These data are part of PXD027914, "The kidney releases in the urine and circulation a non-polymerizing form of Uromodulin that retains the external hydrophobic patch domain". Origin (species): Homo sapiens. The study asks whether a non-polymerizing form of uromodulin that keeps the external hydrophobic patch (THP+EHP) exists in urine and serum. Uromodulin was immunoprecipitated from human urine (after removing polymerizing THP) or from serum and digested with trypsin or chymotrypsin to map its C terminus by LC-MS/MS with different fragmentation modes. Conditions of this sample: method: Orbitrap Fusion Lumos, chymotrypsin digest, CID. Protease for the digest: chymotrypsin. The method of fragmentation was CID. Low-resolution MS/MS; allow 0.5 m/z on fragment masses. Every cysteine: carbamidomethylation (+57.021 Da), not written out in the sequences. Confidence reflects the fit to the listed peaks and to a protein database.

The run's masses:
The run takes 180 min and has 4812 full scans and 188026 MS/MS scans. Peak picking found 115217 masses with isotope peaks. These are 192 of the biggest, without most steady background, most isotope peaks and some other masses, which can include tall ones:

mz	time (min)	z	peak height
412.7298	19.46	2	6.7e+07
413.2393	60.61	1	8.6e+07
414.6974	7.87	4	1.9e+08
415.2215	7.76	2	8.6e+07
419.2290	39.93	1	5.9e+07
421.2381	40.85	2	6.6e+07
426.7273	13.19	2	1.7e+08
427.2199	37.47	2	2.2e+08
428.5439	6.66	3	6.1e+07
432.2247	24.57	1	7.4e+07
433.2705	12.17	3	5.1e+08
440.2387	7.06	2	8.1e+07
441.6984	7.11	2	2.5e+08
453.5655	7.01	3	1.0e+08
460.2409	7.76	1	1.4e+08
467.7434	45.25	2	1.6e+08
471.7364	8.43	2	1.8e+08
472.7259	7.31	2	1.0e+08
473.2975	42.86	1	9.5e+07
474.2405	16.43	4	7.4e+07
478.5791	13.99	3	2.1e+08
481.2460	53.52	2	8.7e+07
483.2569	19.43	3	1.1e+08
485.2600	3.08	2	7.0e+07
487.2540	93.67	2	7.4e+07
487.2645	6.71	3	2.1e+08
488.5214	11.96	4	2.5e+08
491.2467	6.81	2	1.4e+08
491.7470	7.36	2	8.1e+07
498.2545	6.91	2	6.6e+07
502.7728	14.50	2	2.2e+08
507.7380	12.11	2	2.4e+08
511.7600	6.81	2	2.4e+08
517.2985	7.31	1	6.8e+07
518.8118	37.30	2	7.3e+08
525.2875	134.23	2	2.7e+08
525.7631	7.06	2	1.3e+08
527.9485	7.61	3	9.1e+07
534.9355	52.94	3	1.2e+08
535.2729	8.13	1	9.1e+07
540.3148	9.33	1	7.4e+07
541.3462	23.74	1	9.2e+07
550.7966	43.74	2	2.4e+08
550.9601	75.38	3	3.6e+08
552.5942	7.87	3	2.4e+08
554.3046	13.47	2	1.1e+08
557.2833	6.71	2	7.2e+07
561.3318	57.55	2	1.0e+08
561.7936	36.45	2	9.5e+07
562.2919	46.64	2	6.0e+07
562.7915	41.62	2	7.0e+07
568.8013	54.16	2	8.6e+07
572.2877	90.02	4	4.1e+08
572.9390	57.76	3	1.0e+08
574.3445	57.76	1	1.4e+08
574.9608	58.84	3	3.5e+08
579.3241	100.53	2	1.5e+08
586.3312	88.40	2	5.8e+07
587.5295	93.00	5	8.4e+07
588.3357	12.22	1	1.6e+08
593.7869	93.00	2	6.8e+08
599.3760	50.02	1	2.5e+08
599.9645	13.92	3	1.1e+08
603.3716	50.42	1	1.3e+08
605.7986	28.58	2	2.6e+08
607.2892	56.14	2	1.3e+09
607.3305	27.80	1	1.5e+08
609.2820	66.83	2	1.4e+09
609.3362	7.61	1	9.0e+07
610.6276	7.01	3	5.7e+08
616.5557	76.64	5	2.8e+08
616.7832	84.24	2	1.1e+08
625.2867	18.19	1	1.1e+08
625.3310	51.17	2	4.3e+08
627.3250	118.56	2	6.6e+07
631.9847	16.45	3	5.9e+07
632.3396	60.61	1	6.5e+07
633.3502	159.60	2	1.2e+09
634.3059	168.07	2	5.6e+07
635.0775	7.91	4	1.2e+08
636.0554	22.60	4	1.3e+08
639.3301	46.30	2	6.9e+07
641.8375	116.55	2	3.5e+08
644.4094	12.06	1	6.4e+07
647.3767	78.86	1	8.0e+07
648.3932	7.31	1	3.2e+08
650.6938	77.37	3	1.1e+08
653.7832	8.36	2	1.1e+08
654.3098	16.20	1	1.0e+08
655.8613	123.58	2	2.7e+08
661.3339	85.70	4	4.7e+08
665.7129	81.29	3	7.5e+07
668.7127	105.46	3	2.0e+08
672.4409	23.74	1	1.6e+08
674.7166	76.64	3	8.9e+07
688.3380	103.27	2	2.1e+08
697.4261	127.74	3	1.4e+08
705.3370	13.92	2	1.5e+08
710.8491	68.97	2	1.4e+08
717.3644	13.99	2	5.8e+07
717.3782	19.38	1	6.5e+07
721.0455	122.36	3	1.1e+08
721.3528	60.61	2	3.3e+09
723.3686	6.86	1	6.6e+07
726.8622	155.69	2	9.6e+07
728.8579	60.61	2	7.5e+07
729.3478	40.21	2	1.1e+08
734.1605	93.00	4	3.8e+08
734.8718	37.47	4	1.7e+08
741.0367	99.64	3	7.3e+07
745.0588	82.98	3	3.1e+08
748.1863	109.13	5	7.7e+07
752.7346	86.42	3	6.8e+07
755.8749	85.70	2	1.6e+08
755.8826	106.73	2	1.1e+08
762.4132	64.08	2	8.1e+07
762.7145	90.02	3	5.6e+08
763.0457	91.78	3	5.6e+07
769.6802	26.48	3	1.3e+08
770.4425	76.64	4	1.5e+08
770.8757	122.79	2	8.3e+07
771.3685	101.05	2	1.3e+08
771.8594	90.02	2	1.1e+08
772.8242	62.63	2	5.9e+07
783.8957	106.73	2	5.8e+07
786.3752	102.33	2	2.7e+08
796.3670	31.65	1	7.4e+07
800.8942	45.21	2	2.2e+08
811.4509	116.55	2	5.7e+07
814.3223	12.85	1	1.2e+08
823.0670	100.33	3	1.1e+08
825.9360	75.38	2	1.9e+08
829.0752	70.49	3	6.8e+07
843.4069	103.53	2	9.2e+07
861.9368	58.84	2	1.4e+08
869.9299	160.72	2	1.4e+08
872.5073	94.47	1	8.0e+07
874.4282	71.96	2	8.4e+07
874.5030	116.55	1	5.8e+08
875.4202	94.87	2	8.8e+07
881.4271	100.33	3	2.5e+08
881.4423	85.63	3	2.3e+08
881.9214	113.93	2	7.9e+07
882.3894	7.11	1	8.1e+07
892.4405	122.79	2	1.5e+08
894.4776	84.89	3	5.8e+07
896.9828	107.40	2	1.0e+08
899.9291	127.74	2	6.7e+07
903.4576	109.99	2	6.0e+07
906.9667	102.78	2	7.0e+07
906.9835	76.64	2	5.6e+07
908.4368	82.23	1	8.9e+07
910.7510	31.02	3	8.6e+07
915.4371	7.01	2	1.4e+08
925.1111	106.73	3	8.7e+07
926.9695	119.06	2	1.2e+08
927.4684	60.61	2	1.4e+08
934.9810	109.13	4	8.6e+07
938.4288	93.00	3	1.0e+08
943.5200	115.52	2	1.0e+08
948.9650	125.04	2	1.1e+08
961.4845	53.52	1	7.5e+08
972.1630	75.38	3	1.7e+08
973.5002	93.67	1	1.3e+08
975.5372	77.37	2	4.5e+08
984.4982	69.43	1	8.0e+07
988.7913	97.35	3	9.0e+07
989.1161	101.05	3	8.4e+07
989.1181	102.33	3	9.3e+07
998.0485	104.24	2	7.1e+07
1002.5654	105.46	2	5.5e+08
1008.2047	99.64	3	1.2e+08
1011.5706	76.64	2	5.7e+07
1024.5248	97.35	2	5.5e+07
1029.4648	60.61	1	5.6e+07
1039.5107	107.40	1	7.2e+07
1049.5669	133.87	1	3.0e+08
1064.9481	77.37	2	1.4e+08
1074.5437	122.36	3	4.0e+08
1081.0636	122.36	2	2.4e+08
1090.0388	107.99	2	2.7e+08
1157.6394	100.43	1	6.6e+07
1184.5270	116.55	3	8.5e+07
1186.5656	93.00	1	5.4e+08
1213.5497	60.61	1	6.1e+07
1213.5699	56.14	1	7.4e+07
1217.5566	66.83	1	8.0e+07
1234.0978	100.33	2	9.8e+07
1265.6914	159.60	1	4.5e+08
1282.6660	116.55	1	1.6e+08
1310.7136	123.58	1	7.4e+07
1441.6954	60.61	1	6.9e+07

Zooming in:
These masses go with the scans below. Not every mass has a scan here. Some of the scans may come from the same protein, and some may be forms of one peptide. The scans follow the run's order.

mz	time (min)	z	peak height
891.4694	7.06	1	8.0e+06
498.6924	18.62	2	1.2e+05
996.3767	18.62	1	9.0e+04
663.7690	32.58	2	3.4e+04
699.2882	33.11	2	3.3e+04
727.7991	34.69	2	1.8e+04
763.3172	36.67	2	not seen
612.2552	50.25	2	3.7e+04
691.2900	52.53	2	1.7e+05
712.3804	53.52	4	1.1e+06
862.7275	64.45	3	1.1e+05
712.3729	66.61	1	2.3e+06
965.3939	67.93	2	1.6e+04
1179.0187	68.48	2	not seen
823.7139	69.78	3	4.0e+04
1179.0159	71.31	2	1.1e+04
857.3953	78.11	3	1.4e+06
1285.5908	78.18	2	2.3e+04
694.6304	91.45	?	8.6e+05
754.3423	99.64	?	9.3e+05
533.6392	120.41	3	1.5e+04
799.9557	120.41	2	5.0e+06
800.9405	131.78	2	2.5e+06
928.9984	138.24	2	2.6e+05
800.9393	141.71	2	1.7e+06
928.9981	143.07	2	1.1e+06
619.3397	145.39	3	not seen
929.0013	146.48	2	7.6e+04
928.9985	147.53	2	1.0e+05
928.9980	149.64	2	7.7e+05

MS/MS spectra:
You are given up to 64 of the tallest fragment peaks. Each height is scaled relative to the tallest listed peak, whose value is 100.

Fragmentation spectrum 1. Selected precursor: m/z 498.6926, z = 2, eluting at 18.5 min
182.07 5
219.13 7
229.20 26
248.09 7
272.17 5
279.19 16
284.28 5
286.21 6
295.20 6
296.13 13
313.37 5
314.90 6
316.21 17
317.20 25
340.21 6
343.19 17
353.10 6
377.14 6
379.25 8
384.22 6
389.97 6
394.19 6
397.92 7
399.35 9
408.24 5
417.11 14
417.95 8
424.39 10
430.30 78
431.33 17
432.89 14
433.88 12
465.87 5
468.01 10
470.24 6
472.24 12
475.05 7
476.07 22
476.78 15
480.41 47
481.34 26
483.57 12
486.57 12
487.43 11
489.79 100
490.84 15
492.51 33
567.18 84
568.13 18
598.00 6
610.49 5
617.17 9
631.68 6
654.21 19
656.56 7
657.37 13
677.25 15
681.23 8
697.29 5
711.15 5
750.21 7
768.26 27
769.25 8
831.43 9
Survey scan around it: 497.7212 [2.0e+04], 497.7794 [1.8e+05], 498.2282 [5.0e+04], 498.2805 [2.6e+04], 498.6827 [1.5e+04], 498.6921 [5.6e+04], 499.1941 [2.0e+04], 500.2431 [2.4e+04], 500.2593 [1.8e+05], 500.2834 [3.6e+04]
Top hit: SCM[+15.9949]GDSGGPL
Match confidence: 99%
Protein: Chymotrypsinogen A (P00766, Bos taurus) (or a close relative), a common contaminant
Marked peaks: 489.79 = precursor-H2O²⁺, 567.18 = b5, 430.30 = y5, 768.26 = b8, 229.20 = y2, 654.21 = b6, 568.13 = b5 M+1, 431.33 = y5 M+1, 343.19 = y4, 769.25 = b8 M+1, 248.09 = b2, 750.21 = b8-H2O, 377.14 = b3-H2O, 286.21 = y3, 711.15 = b7

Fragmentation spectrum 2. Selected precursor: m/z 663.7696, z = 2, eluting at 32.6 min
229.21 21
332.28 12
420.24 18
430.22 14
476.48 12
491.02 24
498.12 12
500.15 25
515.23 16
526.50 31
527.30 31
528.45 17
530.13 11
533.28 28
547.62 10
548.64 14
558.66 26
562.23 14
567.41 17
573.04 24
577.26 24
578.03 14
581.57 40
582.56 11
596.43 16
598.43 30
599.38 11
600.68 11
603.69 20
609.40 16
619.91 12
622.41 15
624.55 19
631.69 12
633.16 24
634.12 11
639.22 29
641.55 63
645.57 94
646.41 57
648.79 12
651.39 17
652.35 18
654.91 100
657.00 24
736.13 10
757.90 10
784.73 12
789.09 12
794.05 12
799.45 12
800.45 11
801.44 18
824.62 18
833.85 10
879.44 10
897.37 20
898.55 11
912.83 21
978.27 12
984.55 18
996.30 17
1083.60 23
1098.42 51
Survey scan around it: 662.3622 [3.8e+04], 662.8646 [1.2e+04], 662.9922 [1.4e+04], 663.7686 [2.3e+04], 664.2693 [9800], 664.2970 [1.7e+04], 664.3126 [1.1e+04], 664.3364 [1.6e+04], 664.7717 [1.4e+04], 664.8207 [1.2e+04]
Compared with scan 1, this peptide measures about 330.15 Da heavier. Shared peaks include that scan's y2 and y5. Shifted by that mass: that scan's b5 to 897.37 (b9 here), b6 to 984.55 (b10 here), b8 to 1098.42 (b12 here).
Top hit: SGVSSCM[+15.9949]GDSGGPL
Match confidence: 90%
Protein: Chymotrypsinogen A (P00766, Bos taurus) (or a close relative), a common contaminant
Marked peaks: 654.91 = precursor-H2O²⁺, 1098.42 = b12, 527.30 = y6-H2O, 1083.60 = y11, 229.21 = y2, 897.37 = b9, 984.55 = b10, 996.30 = y10, 430.22 = y5, 898.55 = b9 M+1, 879.44 = b9-H2O

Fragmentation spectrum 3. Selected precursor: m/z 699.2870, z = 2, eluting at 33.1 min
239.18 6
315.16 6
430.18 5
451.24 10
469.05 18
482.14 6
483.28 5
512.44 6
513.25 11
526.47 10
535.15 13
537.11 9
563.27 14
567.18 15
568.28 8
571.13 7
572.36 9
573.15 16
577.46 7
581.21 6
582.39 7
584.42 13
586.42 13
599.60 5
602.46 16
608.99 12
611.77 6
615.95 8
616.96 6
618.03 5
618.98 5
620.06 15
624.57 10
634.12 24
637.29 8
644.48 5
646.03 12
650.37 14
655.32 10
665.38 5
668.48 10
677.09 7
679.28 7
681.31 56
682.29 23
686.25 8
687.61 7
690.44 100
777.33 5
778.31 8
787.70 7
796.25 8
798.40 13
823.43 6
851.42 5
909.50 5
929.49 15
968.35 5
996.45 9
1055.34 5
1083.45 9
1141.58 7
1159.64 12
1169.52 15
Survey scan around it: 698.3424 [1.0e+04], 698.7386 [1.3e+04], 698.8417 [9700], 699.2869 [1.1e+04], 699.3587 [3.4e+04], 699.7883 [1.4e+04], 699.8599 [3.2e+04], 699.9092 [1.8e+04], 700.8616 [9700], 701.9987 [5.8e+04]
Relative to scan 2, the neutral mass is about 71.03 Da heavier. The peaks in common include that scan's y5, y10 and y11. Shifted by that mass: scan 2's b9 to 968.35 (b10 here), b10 to 1055.34 (b11 here), b12 to 1169.52 (b13 here).
Top hit: ASGVSSCM[+15.9949]GDSGGPL
Match confidence: 99%
Protein: Chymotrypsinogen A (P00766, Bos taurus) (or a close relative), a common contaminant
Marked peaks: 690.44 = precursor-H2O²⁺, 602.46 = y7, 1169.52 = b13, 1083.45 = y11, 996.45 = y10, 778.31 = b8-H2O, 796.25 = b8, 315.16 = b4, 909.50 = y9, 968.35 = b10, 430.18 = y5, 1055.34 = b11

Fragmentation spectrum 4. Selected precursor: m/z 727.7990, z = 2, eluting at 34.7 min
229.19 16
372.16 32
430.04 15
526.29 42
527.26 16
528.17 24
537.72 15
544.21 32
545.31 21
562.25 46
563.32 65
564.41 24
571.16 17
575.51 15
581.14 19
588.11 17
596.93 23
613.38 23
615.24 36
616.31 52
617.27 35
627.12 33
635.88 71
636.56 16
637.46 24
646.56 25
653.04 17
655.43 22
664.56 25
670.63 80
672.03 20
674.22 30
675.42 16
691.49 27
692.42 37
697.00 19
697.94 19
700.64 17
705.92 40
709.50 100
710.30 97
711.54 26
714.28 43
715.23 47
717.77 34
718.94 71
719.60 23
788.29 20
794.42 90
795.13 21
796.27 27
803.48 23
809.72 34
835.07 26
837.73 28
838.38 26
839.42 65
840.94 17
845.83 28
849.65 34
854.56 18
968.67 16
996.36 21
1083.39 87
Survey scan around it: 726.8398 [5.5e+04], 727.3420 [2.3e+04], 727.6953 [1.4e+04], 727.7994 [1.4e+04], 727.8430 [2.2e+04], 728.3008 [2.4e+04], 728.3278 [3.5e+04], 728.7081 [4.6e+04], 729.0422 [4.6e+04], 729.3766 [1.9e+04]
Compared with scan 3, this peptide measures about 57.02 Da heavier. Shared peaks include scan 3's y5, y10 and y11. Moved by the same mass: that scan's b4 to 372.16 (b5 here).
Top hit: GASGVSSCM[+15.9949]GDSGGPL
Match confidence: 55%
Protein: Chymotrypsinogen A (P00766, Bos taurus) (or a close relative), a common contaminant, if the peptide is right
Marked peaks: 1083.39 = y11, 718.94 = precursor-H2O²⁺, 372.16 = b5, 528.17 = b7-H2O, 996.36 = y10, 229.19 = y2, 430.04 = y5

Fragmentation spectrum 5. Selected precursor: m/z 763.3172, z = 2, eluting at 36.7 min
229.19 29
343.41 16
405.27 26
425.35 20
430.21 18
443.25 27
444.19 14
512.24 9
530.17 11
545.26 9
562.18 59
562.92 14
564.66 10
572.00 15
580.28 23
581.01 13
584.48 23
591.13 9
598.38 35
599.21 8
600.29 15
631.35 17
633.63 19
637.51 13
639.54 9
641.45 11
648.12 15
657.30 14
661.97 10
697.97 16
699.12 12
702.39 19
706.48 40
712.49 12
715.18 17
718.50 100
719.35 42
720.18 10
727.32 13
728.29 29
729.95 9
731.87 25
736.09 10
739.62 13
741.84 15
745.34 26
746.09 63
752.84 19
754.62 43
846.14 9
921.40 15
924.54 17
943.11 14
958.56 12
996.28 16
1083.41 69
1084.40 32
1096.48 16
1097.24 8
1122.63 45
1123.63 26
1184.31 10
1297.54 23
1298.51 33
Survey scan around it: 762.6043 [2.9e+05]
Against scan 3, the neutral mass is about 128.06 Da heavier. Shared peaks include that scan's y5, y10 and y11. Shifted by that mass: scan 3's b4 to 443.25 (b6 here), b8 to 924.54 (b10 here), b10 to 1096.48 (b12 here), b13 to 1297.54 (b15 here).
Top hit: AGASGVSSCM[+15.9949]GDSGGPL
Match confidence: 90%
Protein: Chymotrypsinogen A (P00766, Bos taurus) (or a close relative), a common contaminant
Marked peaks: 1083.41 = y11, 754.62 = precursor-H2O²⁺, 1084.40 = y11 M+1, 229.19 = y2, 443.25 = b6, 1297.54 = b15, 425.35 = b6-H2O, 430.21 = y5, 924.54 = b10, 996.28 = y10, 343.41 = y4, 1096.48 = b12, 530.17 = b7, 512.24 = b7-H2O, 545.26 = y6

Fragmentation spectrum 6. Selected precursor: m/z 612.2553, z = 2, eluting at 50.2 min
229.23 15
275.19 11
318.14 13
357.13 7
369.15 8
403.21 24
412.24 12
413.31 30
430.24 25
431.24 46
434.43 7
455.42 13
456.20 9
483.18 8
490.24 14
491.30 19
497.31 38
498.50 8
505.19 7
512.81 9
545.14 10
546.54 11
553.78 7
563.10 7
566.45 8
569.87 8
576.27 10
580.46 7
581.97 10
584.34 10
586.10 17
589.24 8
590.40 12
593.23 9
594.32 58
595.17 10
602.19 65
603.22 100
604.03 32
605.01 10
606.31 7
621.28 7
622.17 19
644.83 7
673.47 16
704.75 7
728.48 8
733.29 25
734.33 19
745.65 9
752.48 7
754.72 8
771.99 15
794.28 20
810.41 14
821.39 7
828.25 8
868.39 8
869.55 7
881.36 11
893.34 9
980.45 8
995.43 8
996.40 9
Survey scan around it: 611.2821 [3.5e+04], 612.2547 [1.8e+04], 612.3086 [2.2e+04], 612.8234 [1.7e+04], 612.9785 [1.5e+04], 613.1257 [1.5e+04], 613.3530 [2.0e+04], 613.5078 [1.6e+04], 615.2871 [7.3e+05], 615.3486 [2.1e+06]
Compared with scan 2, this peptide measures about 103.03 Da lighter. Shared peaks include scan 2's y2 and y5. Moved by the same mass: scan 2's b9 to 794.28 (b8 here), b10 to 881.36 (b9 here), b12 to 995.43 (b11 here), y10 to 893.34 (y9 here), y11 to 980.45 (y10 here).
Top hit: GVSSCMGDSGGPL
Match confidence: 99%
Protein: Chymotrypsinogen A (P00766, Bos taurus) (or a close relative), a common contaminant
Marked peaks: 603.22 = precursor-H2O²⁺, 602.19 = y7, 733.29 = y8, 430.24 = y5, 794.28 = b8, 491.30 = b5, 622.17 = b6, 229.23 = y2, 412.24 = y5-H2O, 881.36 = b9, 545.14 = y6, 893.34 = y9, 995.43 = b11, 980.45 = y10

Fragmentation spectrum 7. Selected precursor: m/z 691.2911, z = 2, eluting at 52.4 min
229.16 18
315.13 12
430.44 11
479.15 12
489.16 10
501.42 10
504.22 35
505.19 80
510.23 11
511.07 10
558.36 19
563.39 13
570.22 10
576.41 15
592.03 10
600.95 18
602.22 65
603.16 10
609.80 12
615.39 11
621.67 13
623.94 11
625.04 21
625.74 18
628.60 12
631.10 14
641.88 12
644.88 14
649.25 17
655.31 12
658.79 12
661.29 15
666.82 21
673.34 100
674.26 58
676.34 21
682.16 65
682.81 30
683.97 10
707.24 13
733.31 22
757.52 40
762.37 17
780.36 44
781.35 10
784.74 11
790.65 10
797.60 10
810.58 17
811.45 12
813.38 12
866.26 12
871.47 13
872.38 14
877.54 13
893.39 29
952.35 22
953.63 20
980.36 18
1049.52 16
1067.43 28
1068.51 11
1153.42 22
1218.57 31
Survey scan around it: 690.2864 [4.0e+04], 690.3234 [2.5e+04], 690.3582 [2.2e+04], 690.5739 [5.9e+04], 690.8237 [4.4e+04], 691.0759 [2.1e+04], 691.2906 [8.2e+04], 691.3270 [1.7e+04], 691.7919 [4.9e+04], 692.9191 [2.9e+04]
Relative to scan 3, the neutral mass is about 15.99 Da lighter. Shared peaks include that scan's b4 and y7. Moved by the same mass: scan 3's b8 to 780.36, b10 to 952.35, b13 to 1153.42, y9 to 893.39, y10 to 980.36.
Top hit: ASGVSSCMGDSGGPL
Match confidence: 99%
Protein: Chymotrypsinogen A (P00766, Bos taurus) (or a close relative), a common contaminant
Marked peaks: 602.22 = y7, 682.16 = precursor-H2O²⁺, 780.36 = b8, 893.39 = y9, 1067.43 = y11, 1153.42 = b13, 733.31 = y8, 952.35 = b10, 980.36 = y10, 229.16 = y2, 762.37 = b8-H2O, 649.25 = b7, 315.13 = b4, 1068.51 = y11 M+1, 489.16 = b6, 603.16 = y7 M+1, 781.35 = b8 M+1

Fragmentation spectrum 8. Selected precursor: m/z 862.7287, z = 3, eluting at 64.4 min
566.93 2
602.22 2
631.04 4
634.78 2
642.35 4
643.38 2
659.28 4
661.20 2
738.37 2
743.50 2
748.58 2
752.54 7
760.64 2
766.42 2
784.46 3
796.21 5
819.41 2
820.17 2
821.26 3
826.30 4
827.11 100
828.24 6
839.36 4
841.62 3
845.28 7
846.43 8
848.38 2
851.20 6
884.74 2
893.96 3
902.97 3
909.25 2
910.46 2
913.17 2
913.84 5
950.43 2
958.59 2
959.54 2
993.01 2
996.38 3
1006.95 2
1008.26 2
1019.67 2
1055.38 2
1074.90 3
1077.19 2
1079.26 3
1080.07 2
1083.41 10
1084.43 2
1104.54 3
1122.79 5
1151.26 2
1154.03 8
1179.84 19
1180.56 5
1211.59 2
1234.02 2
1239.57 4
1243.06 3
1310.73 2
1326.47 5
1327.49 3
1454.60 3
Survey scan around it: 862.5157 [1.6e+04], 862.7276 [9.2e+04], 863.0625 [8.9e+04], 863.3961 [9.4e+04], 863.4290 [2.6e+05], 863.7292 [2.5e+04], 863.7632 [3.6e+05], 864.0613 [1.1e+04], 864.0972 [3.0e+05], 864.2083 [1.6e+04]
Relative to scan 3, the neutral mass is about 1188.60 Da heavier. The peaks in common include scan 3's y9, y10 and y11.
Top hit: TKIKDAMICAGASGVSSCM[+15.9949]GDSGGPL
Match confidence: 90%
Protein: Chymotrypsinogen A (P00766, Bos taurus), a common contaminant
Marked peaks: 1179.84 = b24²⁺, 1083.41 = y11, 752.54 = b15²⁺, 1326.47 = y14, 1239.57 = y13, 839.36 = b17²⁺, 1079.26 = b21²⁺, 1243.06 = y25²⁺, 996.38 = y10, 1327.49 = y14 M+1, 1454.60 = y16, 566.93 = b10²⁺, 909.25 = y9, 1151.26 = b23²⁺, 1084.43 = y11 M+1

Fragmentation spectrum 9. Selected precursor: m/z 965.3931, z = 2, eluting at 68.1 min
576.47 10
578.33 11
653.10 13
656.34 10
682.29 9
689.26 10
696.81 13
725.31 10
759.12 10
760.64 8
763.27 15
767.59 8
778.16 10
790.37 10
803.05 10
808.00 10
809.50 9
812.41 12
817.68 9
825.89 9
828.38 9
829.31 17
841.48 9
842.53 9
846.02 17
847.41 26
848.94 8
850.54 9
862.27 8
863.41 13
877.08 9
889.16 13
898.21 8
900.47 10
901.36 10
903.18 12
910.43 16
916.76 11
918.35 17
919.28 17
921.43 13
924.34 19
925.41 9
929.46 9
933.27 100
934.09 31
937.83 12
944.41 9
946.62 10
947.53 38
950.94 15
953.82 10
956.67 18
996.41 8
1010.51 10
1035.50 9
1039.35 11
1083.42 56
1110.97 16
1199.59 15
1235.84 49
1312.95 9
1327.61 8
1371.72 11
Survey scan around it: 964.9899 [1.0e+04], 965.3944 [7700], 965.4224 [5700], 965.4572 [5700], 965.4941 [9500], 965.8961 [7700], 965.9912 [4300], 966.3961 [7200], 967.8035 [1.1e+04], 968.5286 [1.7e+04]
Top hit: MICAGASGVSSCM[+15.9949]GDSGGPL
Match confidence: 40%
Protein: Chymotrypsinogen A (P00766, Bos taurus) (or a close relative), a common contaminant, if the peptide is right
Marked peaks: 1083.42 = y11, 847.41 = b9, 956.67 = precursor-H2O²⁺, 829.31 = b9-H2O, 996.41 = y10

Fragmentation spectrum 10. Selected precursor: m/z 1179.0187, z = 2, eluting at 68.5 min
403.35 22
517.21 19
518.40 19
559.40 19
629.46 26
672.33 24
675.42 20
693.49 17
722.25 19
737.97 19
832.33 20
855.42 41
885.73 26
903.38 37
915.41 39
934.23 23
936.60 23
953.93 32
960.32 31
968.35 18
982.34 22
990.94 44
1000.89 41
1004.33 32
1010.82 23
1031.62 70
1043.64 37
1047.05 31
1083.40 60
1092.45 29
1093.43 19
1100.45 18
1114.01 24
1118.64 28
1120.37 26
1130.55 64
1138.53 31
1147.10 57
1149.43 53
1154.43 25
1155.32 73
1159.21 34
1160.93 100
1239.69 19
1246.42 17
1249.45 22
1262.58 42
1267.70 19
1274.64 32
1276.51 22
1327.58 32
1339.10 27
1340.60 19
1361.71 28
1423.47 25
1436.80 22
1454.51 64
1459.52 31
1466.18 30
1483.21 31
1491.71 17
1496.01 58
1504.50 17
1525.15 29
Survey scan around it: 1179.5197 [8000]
Against scan 8, this peptide measures about 229.14 Da lighter. Shared peaks include scan 8's y11, y13 and y16.
Top hit: IKDAMICAGASGVSSCM[+15.9949]GDSGGPL
Match confidence: 90%
Protein: Chymotrypsinogen A (P00766, Bos taurus), a common contaminant
Marked peaks: 1031.62 = b10, 1454.51 = y16, 1083.40 = y11, 903.38 = b8, 1274.64 = b13, 960.32 = b9, 1118.64 = b11, 1361.71 = b14, 672.33 = b6, 832.33 = b7, 559.40 = b5, 1239.69 = y13, 1100.45 = b11-H2O

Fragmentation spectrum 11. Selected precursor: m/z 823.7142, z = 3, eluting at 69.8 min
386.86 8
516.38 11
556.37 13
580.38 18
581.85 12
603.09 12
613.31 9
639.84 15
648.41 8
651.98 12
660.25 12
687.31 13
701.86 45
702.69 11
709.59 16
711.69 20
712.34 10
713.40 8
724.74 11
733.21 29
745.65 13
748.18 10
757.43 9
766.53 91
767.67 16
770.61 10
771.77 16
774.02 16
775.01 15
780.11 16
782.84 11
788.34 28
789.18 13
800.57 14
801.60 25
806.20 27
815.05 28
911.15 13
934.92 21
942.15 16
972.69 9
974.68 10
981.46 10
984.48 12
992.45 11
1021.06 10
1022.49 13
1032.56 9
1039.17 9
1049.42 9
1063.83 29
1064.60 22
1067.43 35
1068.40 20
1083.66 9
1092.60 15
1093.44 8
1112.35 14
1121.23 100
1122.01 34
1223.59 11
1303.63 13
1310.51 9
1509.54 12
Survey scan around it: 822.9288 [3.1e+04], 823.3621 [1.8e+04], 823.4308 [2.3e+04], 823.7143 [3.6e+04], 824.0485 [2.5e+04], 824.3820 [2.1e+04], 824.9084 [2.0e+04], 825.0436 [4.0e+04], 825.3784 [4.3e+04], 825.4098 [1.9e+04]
Top hit: KIKDAMICAGASGVSSCMGDSGGPL
Match confidence: 99%
Protein: Chymotrypsinogen A (P00766, Bos taurus), a common contaminant
Marked peaks: 1121.23 = b23²⁺, 701.86 = b14²⁺, 1067.43 = y11, 1063.83 = b21²⁺, 733.21 = y8, 934.92 = b18²⁺, 1068.40 = y11 M+1, 580.38 = b11²⁺, 780.11 = b16-H2O²⁺ or b24³⁺, 1092.60 = b22²⁺, 800.57 = b7, 556.37 = b5, 1303.63 = b13, 687.31 = b6, 745.65 = b15²⁺, 1509.54 = y17, 516.38 = b9²⁺, 1223.59 = y13, 1310.51 = y14, 1083.66 = b22-H2O²⁺, 1049.42 = y11-H2O

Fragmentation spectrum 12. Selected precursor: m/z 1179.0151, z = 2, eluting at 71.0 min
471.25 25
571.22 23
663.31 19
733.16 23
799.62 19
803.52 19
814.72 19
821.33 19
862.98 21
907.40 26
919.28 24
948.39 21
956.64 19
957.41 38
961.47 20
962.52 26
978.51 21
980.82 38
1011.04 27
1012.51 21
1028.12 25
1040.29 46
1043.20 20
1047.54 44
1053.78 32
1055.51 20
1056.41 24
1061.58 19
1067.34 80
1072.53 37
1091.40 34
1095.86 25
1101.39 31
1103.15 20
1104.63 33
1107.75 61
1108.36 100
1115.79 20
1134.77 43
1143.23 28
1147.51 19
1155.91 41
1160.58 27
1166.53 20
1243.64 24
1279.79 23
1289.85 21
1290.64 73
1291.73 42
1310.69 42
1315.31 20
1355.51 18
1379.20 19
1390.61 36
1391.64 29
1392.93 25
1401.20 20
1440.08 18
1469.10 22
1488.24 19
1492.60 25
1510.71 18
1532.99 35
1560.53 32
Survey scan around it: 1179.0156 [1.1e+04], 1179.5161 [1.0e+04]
Top hit: IKDAM[+15.9949]ICAGASGVSSCMGDSGGPL
Match confidence: 90%
Protein: Chymotrypsinogen A (P00766, Bos taurus), a common contaminant
Marked peaks: 1067.34 = y11, 1290.64 = b13, 1047.54 = b10, 1134.77 = b11, 1310.69 = y14, 1291.73 = b13 M+1, 962.52 = y10-H2O, 919.28 = b8, 733.16 = y8 or b15²⁺, 1166.53 = y12

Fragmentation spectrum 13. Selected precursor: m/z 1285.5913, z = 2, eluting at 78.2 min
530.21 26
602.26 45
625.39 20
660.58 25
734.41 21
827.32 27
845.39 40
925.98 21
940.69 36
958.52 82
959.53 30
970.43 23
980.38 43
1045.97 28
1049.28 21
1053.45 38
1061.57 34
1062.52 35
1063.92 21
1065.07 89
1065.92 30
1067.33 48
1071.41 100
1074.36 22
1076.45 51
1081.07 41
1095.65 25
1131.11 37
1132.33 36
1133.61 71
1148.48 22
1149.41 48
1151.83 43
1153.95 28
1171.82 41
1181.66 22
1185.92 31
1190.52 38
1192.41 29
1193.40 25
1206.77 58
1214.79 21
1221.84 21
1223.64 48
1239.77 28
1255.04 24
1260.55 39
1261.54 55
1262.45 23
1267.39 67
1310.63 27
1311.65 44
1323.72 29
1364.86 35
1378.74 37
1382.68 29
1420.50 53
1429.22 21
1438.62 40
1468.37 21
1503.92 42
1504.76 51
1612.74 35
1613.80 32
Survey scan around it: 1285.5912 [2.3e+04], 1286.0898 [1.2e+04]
Against scan 8, the neutral mass is about 16.00 Da lighter. Moved by the same mass: that scan's y10 to 980.38, y11 to 1067.33, y13 to 1223.64, y14 to 1310.63, y16 to 1438.62.
Top hit: TKIKDAMICAGASGVSSCMGDSGGPL
Match confidence: 90%
Protein: Chymotrypsinogen A (P00766, Bos taurus), a common contaminant
Marked peaks: 1067.33 = y11, 1223.64 = y13, 602.26 = y7, 980.38 = y10, 1503.92 = b15, 1438.62 = y16, 1260.55 = b12, 1061.57 = b9, 1310.63 = y14, 1148.48 = y12-H2O, 1049.28 = y11-H2O

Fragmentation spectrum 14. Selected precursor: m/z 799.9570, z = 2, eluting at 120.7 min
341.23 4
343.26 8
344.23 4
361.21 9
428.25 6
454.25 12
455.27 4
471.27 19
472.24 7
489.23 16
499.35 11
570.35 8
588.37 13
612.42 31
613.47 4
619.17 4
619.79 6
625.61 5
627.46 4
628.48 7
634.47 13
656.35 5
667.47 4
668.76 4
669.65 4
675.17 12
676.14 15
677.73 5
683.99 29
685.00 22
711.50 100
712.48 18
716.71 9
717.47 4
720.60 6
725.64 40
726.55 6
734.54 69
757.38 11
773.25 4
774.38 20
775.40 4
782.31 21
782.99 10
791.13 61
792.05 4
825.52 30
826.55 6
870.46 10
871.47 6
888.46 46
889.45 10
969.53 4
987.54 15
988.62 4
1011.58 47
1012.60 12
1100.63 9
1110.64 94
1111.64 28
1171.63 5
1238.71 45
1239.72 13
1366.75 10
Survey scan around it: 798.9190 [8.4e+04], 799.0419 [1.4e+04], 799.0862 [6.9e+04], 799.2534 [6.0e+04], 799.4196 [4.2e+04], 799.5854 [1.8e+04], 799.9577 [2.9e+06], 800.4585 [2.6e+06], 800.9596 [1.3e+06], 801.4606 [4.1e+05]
Top hit: ARVTALVNWVQQTL
Match confidence: 99%
Protein: Chymotrypsinogen A (P00766, Bos taurus), a common contaminant
Marked peaks: 711.50 = b7, 1110.64 = b10, 734.54 = b13²⁺, 791.13 = precursor-H2O²⁺, 1011.58 = b9, 888.46 = y7, 1238.71 = b11, 612.42 = b6, 825.52 = b8, 683.99 = b12²⁺, 1111.64 = b10 M+1, 774.38 = y6, 471.27 = a5 or y4-H2O, 712.48 = b7 M+1, 489.23 = y4, 987.54 = y8, 1239.72 = b11 M+1, 588.37 = y5, 1012.60 = b9 M+1, 757.38 = y6-NH3, 499.35 = b5, 1366.75 = b12, 870.46 = y7-H2O, 889.45 = y7 M+1, 1100.63 = y9, 361.21 = y3, 343.26 = y3-H2O, 570.35 = y5-H2O, 428.25 = b4, 826.55 = b8 M+1, 1171.63 = y10, 969.53 = y8-H2O, 613.47 = b6 M+1, 988.62 = y8 M+1, 775.40 = y6 M+1

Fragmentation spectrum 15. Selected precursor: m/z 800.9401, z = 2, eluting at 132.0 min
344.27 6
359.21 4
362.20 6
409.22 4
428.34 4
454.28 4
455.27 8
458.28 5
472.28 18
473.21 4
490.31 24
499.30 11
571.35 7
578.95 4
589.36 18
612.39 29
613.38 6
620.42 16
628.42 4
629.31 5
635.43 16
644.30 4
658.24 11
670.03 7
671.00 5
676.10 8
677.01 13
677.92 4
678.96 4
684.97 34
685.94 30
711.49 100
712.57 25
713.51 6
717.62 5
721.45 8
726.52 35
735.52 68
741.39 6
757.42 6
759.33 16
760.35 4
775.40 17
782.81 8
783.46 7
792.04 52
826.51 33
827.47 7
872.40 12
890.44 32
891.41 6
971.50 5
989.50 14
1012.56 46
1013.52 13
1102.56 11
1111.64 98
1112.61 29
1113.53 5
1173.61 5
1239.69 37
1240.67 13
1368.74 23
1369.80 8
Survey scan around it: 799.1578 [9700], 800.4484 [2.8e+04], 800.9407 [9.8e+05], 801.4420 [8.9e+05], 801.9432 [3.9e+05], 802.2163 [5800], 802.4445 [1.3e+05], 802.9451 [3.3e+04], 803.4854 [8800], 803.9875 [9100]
Relative to scan 14, the neutral mass is about 1.97 Da heavier. Recurring here: that scan's b4, b5, b6 and b7.
Top hit: ARVTALVN[+0.9840]WVQQ[+0.9840]TL
Match confidence: 95%
Protein: Chymotrypsinogen A (P00766, Bos taurus), a common contaminant
Marked peaks: 711.49 = b7, 1111.64 = b10, 735.52 = b13²⁺, 792.04 = precursor-H2O²⁺, 1012.56 = b9, 1239.69 = b11, 684.97 = b12²⁺, 826.51 = b8, 890.44 = y7, 1112.61 = b10 M+1, 612.39 = b6, 712.57 = b7 M+1, 490.31 = y4, 1368.74 = b12, 589.36 = y5, 472.28 = y4-H2O, 775.40 = y6, 620.42 = b11²⁺, 989.50 = y8, 1013.52 = b9 M+1, 1240.67 = b11 M+1, 872.40 = y7-H2O, 499.30 = b5, 1102.56 = y9, 1369.80 = b12 M+1, 827.47 = b8 M+1, 571.35 = y5-H2O, 344.27 = y3-H2O, 362.20 = y3, 757.42 = y6-H2O, 613.38 = b6 M+1, 891.41 = y7 M+1, 1173.61 = y10, 971.50 = y8-H2O, 428.34 = b4

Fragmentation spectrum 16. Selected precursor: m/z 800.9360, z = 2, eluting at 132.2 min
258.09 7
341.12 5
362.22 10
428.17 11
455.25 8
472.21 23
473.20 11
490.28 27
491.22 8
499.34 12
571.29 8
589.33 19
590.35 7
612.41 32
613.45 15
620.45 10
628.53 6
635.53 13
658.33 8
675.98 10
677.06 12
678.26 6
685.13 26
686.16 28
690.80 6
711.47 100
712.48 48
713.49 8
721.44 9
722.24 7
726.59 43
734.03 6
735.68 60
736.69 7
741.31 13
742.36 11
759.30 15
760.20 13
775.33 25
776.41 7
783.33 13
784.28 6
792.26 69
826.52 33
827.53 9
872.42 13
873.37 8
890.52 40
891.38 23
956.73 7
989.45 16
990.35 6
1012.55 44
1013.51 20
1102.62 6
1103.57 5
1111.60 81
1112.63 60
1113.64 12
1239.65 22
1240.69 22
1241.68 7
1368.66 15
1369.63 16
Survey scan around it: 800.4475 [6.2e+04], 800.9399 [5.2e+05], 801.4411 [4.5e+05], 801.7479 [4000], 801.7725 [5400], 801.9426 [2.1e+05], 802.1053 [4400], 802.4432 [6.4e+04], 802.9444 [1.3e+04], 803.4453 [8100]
Same precursor as scan 15 and at about the same time. The peaks in common include that scan's b13²⁺, y3, y4, y5, y6, y7, y8 and y9.
Top hit: ARVTALVN[+0.9840]WVQQ[+0.9840]TL
Match confidence: 90%
Runners-up: ARVTALVN[+0.9840]WVQ[+0.9840]QTL (5%)
Localization is not certain.
Protein: Chymotrypsinogen A (P00766, Bos taurus), a common contaminant
Marked peaks for the first candidate: 711.47 = b7, 1111.60 = b10, 792.26 = precursor-H2O²⁺, 735.68 = b13²⁺, 1112.63 = b10 M+1, 712.48 = b7 M+1, 1012.55 = b9, 890.52 = y7, 826.52 = b8, 612.41 = b6, 490.28 = y4, 775.33 = y6, 472.21 = y4-H2O, 891.38 = y7 M+1, 1239.65 = b11, 1013.51 = b9 M+1, 589.33 = y5, 1369.63 = b12 M+1, 989.45 = y8, 1368.66 = b12, 613.45 = b6 M+1, 872.42 = y7-H2O, 499.34 = b5, 428.17 = b4, 620.45 = b11²⁺, 362.22 = y3, 827.53 = b8 M+1, 571.29 = y5-H2O, 491.22 = y4 M+1, 590.35 = y5 M+1, 776.41 = y6 M+1, 990.35 = y8 M+1, 1102.62 = y9

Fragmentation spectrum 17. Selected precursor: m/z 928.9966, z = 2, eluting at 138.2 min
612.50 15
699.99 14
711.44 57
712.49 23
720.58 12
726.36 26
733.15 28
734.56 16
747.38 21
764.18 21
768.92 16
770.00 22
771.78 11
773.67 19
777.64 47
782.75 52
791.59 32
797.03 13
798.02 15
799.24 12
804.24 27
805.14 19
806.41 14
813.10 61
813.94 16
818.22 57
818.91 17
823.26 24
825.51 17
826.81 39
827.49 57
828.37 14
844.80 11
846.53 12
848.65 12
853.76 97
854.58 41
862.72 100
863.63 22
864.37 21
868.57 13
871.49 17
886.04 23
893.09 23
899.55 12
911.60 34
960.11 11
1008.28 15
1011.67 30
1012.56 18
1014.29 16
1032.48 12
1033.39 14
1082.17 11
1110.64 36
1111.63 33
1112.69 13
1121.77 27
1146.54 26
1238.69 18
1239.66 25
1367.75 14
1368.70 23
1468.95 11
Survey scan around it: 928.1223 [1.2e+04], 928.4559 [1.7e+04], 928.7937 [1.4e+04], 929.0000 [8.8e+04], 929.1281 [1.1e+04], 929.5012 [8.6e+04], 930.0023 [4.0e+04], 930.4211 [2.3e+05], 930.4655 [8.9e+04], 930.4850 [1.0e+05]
Top hit: ARVTALVNWVQ[+0.9840]QTLAAN[+0.9840]
Match confidence: 45%
Runners-up: ARVTALVNWVQQ[+0.9840]TLAAN[+0.9840] (45%); ARVTALVNWVQ[+0.9840]Q[+0.9840]TLAAN (5%)
Localization is not certain.
Protein: Chymotrypsinogen A (P00766, Bos taurus), a common contaminant
Marked peaks for the first candidate: 862.72 = b16²⁺, 711.44 = b7, 1110.64 = b10, 791.59 = b14²⁺, 1011.67 = b9, 1146.54 = y10, 1239.66 = b11, 712.49 = b7 M+1, 747.38 = y7, 1012.56 = b9 M+1, 825.51 = b8, 612.50 = b6, 1367.75 = b12, 1032.48 = y9, 846.53 = y8

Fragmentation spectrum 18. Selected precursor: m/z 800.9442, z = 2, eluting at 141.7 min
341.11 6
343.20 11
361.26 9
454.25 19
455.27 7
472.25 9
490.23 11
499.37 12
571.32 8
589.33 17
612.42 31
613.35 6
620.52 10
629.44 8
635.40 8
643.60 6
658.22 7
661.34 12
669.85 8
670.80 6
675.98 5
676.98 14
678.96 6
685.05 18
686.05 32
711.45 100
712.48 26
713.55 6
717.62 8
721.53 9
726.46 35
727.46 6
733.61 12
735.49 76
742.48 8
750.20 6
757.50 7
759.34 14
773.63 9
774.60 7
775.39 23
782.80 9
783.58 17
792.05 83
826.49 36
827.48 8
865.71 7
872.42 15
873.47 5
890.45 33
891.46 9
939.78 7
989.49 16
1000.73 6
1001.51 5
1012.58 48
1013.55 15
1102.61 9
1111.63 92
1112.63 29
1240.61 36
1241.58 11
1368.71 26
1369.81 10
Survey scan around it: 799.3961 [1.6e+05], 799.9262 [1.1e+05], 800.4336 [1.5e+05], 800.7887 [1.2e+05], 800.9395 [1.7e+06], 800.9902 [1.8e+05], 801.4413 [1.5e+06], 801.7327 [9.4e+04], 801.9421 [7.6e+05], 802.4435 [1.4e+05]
The same precursor as scan 15, but 10 min later. A modification may sit on another residue here, which would move the fragments between the two sites. The peaks in common include that scan's b12²⁺, b13²⁺, y4, y5, y6, y7, y8 and y9.
Top hit: ARVTALVN[+0.9840]WVQ[+0.9840]QTL
Match confidence: 90%
Protein: Chymotrypsinogen A (P00766, Bos taurus), a common contaminant
Marked peaks: 711.45 = b7, 1111.63 = b10, 792.05 = precursor-H2O²⁺, 735.49 = b13²⁺, 1012.58 = b9, 826.49 = b8, 1240.61 = b11, 890.45 = y7, 612.42 = b6, 1112.63 = b10 M+1, 712.48 = b7 M+1, 1368.71 = b12, 775.39 = y6, 685.05 = b12²⁺, 589.33 = y5, 989.49 = y8, 1013.55 = b9 M+1, 872.42 = y7-H2O, 499.37 = b5, 490.23 = y4, 343.20 = y3-H2O, 1241.58 = b11 M+1, 1369.81 = b12 M+1, 1102.61 = y9, 891.46 = y7 M+1, 472.25 = y4-H2O, 361.26 = y3, 571.32 = y5-H2O, 827.48 = b8 M+1, 757.50 = y6-H2O, 613.35 = b6 M+1

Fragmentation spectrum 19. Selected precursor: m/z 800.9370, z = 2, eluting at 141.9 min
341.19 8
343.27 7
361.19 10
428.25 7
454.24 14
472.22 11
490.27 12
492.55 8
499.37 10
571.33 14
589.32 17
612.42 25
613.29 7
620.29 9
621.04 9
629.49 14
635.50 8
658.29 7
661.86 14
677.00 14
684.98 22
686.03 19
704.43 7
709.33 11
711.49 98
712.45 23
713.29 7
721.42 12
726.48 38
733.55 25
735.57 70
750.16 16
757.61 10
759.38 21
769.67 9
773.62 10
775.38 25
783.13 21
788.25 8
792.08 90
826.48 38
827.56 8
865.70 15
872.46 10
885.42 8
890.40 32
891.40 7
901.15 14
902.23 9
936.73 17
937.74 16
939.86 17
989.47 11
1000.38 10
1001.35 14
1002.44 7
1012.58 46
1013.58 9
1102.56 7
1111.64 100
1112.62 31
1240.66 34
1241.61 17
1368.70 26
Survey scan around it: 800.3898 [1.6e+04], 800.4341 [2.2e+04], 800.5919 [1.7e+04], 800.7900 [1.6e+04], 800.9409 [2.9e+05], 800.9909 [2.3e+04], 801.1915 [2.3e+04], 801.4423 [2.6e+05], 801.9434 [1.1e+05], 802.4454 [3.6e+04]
Same precursor as scan 16, but 10 min later. A modification may sit on another residue here, which would move the fragments between the two sites. Recurring here: scan 16's b12, b13²⁺, y4, y5, y6, y7, y8 and y9.
Top hit: ARVTALVN[+0.9840]WVQ[+0.9840]QTL
Match confidence: 98%
Protein: Chymotrypsinogen A (P00766, Bos taurus), a common contaminant
Marked peaks: 1111.64 = b10, 711.49 = b7, 792.08 = precursor-H2O²⁺, 735.57 = b13²⁺, 1012.58 = b9, 826.48 = b8, 1240.66 = b11, 890.40 = y7, 1112.62 = b10 M+1, 1368.70 = b12, 775.38 = y6, 612.42 = b6, 712.45 = b7 M+1, 684.98 = b12²⁺, 589.32 = y5, 1241.61 = b11 M+1, 571.33 = y5-H2O, 490.27 = y4, 472.22 = y4-H2O, 989.47 = y8, 499.37 = b5, 361.19 = y3, 872.46 = y7-H2O, 621.04 = b11²⁺, 1013.58 = b9 M+1, 827.56 = b8 M+1, 891.40 = y7 M+1, 1102.56 = y9, 613.29 = b6 M+1, 428.25 = b4, 343.27 = y3-H2O

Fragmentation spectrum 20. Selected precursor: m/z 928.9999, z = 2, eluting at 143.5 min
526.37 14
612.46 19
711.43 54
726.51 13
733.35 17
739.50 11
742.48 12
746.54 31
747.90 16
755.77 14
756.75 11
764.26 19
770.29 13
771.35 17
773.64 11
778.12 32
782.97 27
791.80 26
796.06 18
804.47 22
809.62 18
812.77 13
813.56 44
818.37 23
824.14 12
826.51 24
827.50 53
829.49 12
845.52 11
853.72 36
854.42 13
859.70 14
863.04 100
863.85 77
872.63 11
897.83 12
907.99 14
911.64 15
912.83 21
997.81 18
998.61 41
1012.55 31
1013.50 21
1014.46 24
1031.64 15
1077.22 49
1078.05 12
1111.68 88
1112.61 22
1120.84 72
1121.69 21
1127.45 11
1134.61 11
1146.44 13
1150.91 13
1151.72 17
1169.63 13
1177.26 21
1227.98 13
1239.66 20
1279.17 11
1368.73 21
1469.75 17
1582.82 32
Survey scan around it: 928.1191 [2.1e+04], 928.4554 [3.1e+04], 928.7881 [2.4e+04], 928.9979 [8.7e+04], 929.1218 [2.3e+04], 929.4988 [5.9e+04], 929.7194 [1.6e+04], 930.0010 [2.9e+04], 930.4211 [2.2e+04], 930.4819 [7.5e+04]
Compared with scan 18, this peptide measures about 256.11 Da heavier. Recurring here: that scan's b6, b7, b8, b9, b10 and b12. Shifted by that mass: that scan's y4 to 746.54 (y7 here), y5 to 845.52 (y8 here), y6 to 1031.64 (y9 here), y7 to 1146.44 (y10 here).
Top hit: ARVTALVN[+0.9840]WVQQ[+0.9840]TLAAN
Match confidence: 95%
Protein: Chymotrypsinogen A (P00766, Bos taurus), a common contaminant
Marked peaks: 863.04 = b16²⁺, 1111.68 = b10, 711.43 = b7, 827.50 = b15²⁺, 1582.82 = b14, 1012.55 = b9, 746.54 = y7, 1014.46 = y9-NH3, 826.51 = b8, 1112.61 = b10 M+1, 1368.73 = b12, 1239.66 = b11, 612.46 = b6, 1469.75 = b13, 1031.64 = y9, 1146.44 = y10, 845.52 = y8

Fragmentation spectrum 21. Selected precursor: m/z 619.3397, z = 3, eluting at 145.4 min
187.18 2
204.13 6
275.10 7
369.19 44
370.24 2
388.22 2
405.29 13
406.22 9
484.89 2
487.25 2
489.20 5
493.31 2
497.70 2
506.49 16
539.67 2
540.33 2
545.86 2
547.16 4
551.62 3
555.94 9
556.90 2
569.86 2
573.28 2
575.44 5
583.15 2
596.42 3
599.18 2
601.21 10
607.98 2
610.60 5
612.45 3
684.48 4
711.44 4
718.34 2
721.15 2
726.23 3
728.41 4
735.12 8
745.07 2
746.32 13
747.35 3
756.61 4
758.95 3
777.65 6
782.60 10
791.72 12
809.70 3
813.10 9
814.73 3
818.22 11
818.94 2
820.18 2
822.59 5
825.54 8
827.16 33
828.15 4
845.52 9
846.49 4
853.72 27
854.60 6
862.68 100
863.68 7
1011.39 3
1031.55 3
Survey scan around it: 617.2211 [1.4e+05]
Relative to scan 20, this peptide measures about 0.99 Da lighter. The peaks in common include that scan's b6, b7, b15²⁺, b16²⁺, y7, y8 and y9.
Top hit: ARVTALVNWVQQ[+0.9840]TLAAN
Match confidence: 55%
Runners-up: ARVTALVNWVQ[+0.9840]QTLAAN (45%)
Localization is not certain.
Protein: Chymotrypsinogen A (P00766, Bos taurus), a common contaminant
Marked peaks for the first candidate: 862.68 = b16²⁺, 827.16 = b15²⁺, 853.72 = b16-H2O²⁺, 506.49 = b9²⁺, 746.32 = y7, 791.72 = b14²⁺, 818.22 = b15-H2O²⁺, 782.60 = b14-H2O²⁺, 601.21 = y6-NH3, 845.52 = y8, 555.94 = b10²⁺, 825.54 = b8, 735.12 = b13²⁺, 275.10 = y3, 204.13 = y2, 489.20 = y5, 846.49 = y8 M+1, 711.44 = b7, 684.48 = b12²⁺, 728.41 = y7-H2O, 612.45 = b6, 1031.55 = y9, 747.35 = y7 M+1, 388.22 = y4

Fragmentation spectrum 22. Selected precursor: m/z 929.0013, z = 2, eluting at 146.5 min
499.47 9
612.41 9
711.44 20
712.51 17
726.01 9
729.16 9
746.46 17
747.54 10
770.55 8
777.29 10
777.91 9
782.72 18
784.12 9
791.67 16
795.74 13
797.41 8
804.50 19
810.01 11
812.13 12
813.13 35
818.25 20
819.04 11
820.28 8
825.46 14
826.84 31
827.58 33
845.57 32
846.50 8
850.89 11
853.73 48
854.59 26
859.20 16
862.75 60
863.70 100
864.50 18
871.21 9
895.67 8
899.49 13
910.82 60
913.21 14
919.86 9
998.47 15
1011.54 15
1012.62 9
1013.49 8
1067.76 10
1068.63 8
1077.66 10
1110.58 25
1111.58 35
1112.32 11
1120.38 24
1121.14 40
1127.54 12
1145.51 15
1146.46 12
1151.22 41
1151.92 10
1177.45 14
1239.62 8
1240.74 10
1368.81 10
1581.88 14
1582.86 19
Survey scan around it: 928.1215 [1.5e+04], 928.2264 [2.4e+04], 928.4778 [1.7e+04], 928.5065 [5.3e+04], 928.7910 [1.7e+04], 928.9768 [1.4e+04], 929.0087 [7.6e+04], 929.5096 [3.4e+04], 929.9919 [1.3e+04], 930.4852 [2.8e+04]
Top hit: ARVTALVNWVQ[+0.9840]QTLAAN isolated at M+1
Match confidence: 25%
Runners-up: ARVTALVN[+0.9840]WVQQ[+0.9840]TLAAN (25%); ARVTALVN[+0.9840]WVQ[+0.9840]QTLAAN (20%); ARVTALVNWVQ[+0.9840]Q[+0.9840]TLAAN (10%)
Protein: Chymotrypsinogen A (P00766, Bos taurus), a common contaminant
Marked peaks for the first candidate: 862.75 = b16²⁺, 845.57 = y8, 826.84 = b15²⁺, 1110.58 = b10, 711.44 = b7, 746.46 = y7, 791.67 = b14²⁺, 1145.51 = y10, 1011.54 = b9, 1581.88 = b14, 825.46 = b8, 1146.46 = y10 M+1, 1127.54 = y10-H2O, 747.54 = y7 M+1, 499.47 = b5, 612.41 = b6, 1012.62 = b9 M+1, 846.50 = y8 M+1, 1239.62 = b11, 797.41 = a8

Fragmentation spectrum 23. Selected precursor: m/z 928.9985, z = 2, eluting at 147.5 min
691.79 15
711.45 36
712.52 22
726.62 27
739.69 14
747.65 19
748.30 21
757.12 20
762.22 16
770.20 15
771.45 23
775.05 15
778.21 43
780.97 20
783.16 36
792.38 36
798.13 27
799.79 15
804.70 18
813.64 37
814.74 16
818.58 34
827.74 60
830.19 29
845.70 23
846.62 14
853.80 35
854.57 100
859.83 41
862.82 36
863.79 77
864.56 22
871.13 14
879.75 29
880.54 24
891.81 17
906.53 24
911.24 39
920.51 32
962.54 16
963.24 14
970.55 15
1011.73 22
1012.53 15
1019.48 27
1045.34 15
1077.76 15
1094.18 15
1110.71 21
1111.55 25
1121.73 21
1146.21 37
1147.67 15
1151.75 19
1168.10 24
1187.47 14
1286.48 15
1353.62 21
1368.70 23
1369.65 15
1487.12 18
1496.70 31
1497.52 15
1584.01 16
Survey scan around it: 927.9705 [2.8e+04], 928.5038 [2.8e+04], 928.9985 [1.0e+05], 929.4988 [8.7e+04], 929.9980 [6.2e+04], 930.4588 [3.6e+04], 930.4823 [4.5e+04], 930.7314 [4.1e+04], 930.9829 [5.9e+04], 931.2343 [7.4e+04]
The same precursor as scan 20, but 4 min later. A modification may sit on another residue here, which would move the fragments between the two sites. Shared peaks include that scan's b7, b12, b15²⁺ and y10.
Top hit: ARVTALVNWVQ[+0.9840]Q[+0.9840]TLAAN
Match confidence: 50%
Runners-up: ARVTALVN[+0.9840]WVQQ[+0.9840]TLAAN (15%); ARVTALVN[+0.9840]WVQ[+0.9840]QTLAAN (10%)
Localization is not certain.
Protein: Chymotrypsinogen A (P00766, Bos taurus), a common contaminant, if the peptide is right
Marked peaks for the first candidate: 827.74 = b15²⁺, 1146.21 = y10, 711.45 = b7, 1368.70 = b12, 1011.73 = b9, 1110.71 = b10, 1369.65 = b12 M+1, 1012.53 = b9 M+1

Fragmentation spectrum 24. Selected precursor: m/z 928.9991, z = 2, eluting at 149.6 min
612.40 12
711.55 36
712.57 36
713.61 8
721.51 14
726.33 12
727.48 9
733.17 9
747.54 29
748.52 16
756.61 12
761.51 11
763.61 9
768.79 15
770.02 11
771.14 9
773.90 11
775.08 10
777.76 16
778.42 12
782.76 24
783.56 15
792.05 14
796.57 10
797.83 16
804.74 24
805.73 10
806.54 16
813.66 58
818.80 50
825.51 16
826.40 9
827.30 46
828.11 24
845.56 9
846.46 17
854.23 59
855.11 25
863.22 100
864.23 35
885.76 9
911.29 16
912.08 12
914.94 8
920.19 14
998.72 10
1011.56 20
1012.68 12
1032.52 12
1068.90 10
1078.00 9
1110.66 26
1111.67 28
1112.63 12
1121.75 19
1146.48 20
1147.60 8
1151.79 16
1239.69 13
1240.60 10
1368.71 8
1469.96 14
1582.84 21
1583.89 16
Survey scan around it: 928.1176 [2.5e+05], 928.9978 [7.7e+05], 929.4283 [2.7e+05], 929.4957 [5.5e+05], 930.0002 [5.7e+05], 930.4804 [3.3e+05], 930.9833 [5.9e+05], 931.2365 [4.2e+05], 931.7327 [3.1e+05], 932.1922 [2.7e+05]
Same precursor as scan 20, but 6 min later. A modification may sit on another residue here, which would move the fragments between the two sites. The peaks in common include scan 20's b6, b7, b11, b12, b14, b16²⁺ and y10.
Top hit: ARVTALVNWVQ[+0.9840]Q[+0.9840]TLAAN
Match confidence: 98%
Protein: Chymotrypsinogen A (P00766, Bos taurus), a common contaminant
Marked peaks: 863.22 = b16²⁺, 711.55 = b7, 1110.66 = b10, 1582.84 = b14, 1146.48 = y10, 1011.56 = b9, 846.46 = y8, 825.51 = b8, 1583.89 = b14 M+1, 920.19 = precursor-H2O²⁺, 1239.69 = b11, 1012.68 = b9 M+1, 612.40 = b6, 1032.52 = y9, 1240.60 = b11 M+1, 826.40 = b8 M+1, 1368.71 = b12, 1147.60 = y10 M+1

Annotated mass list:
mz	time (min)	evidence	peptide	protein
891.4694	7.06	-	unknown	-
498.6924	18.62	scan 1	SCM[+15.9949]GDSGGPL	Chymotrypsinogen A (P00766) of Bos taurus (or a close relative), a contaminant
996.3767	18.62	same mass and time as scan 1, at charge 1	SCM[+15.9949]GDSGGPL	Chymotrypsinogen A (P00766) of Bos taurus (or a close relative), a contaminant
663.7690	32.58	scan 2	SGVSSCM[+15.9949]GDSGGPL	Chymotrypsinogen A (P00766) of Bos taurus (or a close relative), a contaminant
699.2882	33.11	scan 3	ASGVSSCM[+15.9949]GDSGGPL	Chymotrypsinogen A (P00766) of Bos taurus (or a close relative), a contaminant
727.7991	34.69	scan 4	GASGVSSCM[+15.9949]GDSGGPL (uncertain)	Chymotrypsinogen A (P00766) of Bos taurus (or a close relative), a contaminant, if the peptide is right
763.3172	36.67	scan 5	AGASGVSSCM[+15.9949]GDSGGPL	Chymotrypsinogen A (P00766) of Bos taurus (or a close relative), a contaminant
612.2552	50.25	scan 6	GVSSCMGDSGGPL	Chymotrypsinogen A (P00766) of Bos taurus (or a close relative), a contaminant
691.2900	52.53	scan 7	ASGVSSCMGDSGGPL	Chymotrypsinogen A (P00766) of Bos taurus (or a close relative), a contaminant
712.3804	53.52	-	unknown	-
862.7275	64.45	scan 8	TKIKDAMICAGASGVSSCM[+15.9949]GDSGGPL	Chymotrypsinogen A (P00766) of Bos taurus, a contaminant
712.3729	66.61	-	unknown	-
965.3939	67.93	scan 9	MICAGASGVSSCM[+15.9949]GDSGGPL (only a guess)	Chymotrypsinogen A (P00766) of Bos taurus (or a close relative), a contaminant, if the peptide is right
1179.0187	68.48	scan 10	IKDAMICAGASGVSSCM[+15.9949]GDSGGPL	Chymotrypsinogen A (P00766) of Bos taurus, a contaminant
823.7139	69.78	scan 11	KIKDAMICAGASGVSSCMGDSGGPL	Chymotrypsinogen A (P00766) of Bos taurus, a contaminant
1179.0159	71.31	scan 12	IKDAM[+15.9949]ICAGASGVSSCMGDSGGPL	Chymotrypsinogen A (P00766) of Bos taurus, a contaminant
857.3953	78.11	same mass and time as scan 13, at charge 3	TKIKDAMICAGASGVSSCMGDSGGPL	Chymotrypsinogen A (P00766) of Bos taurus, a contaminant
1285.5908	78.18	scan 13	TKIKDAMICAGASGVSSCMGDSGGPL	Chymotrypsinogen A (P00766) of Bos taurus, a contaminant
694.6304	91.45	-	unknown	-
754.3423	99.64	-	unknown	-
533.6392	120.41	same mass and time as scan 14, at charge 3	ARVTALVNWVQQTL	Chymotrypsinogen A (P00766) of Bos taurus, a contaminant
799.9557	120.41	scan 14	ARVTALVNWVQQTL	Chymotrypsinogen A (P00766) of Bos taurus, a contaminant
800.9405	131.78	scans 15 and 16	ARVTALVN[+0.9840]WVQQ[+0.9840]TL	Chymotrypsinogen A (P00766) of Bos taurus, a contaminant
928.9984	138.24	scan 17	ARVTALVNWVQ[+0.9840]QTLAAN[+0.9840] (site uncertain)	Chymotrypsinogen A (P00766) of Bos taurus, a contaminant
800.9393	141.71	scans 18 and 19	ARVTALVN[+0.9840]WVQ[+0.9840]QTL	Chymotrypsinogen A (P00766) of Bos taurus, a contaminant
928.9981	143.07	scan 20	ARVTALVN[+0.9840]WVQQ[+0.9840]TLAAN	Chymotrypsinogen A (P00766) of Bos taurus, a contaminant
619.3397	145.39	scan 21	ARVTALVNWVQQ[+0.9840]TLAAN (site uncertain)	Chymotrypsinogen A (P00766) of Bos taurus, a contaminant
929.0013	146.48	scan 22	ARVTALVNWVQ[+0.9840]QTLAAN isolated at M+1 (modification uncertain)	Chymotrypsinogen A (P00766) of Bos taurus, a contaminant
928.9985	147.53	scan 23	ARVTALVNWVQ[+0.9840]Q[+0.9840]TLAAN (uncertain)	Chymotrypsinogen A (P00766) of Bos taurus, a contaminant, if the peptide is right
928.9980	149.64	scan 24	ARVTALVNWVQ[+0.9840]Q[+0.9840]TLAAN	Chymotrypsinogen A (P00766) of Bos taurus, a contaminant

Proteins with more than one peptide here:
- Scans 1, 2, 3, 5, 6, 7, 8, 10, 11, 12, 13, 14, 15, 16, 17, 18, 19, 20, 21, 22 and 24: 10 peptides of Chymotrypsinogen A (P00766, Bos taurus), a common contaminant. These scans cover residues 174-199 and 229-245 of its 245 residues. 5 of the peptides could also come from a close relative. Scans 4, 9 and 23 may belong here too.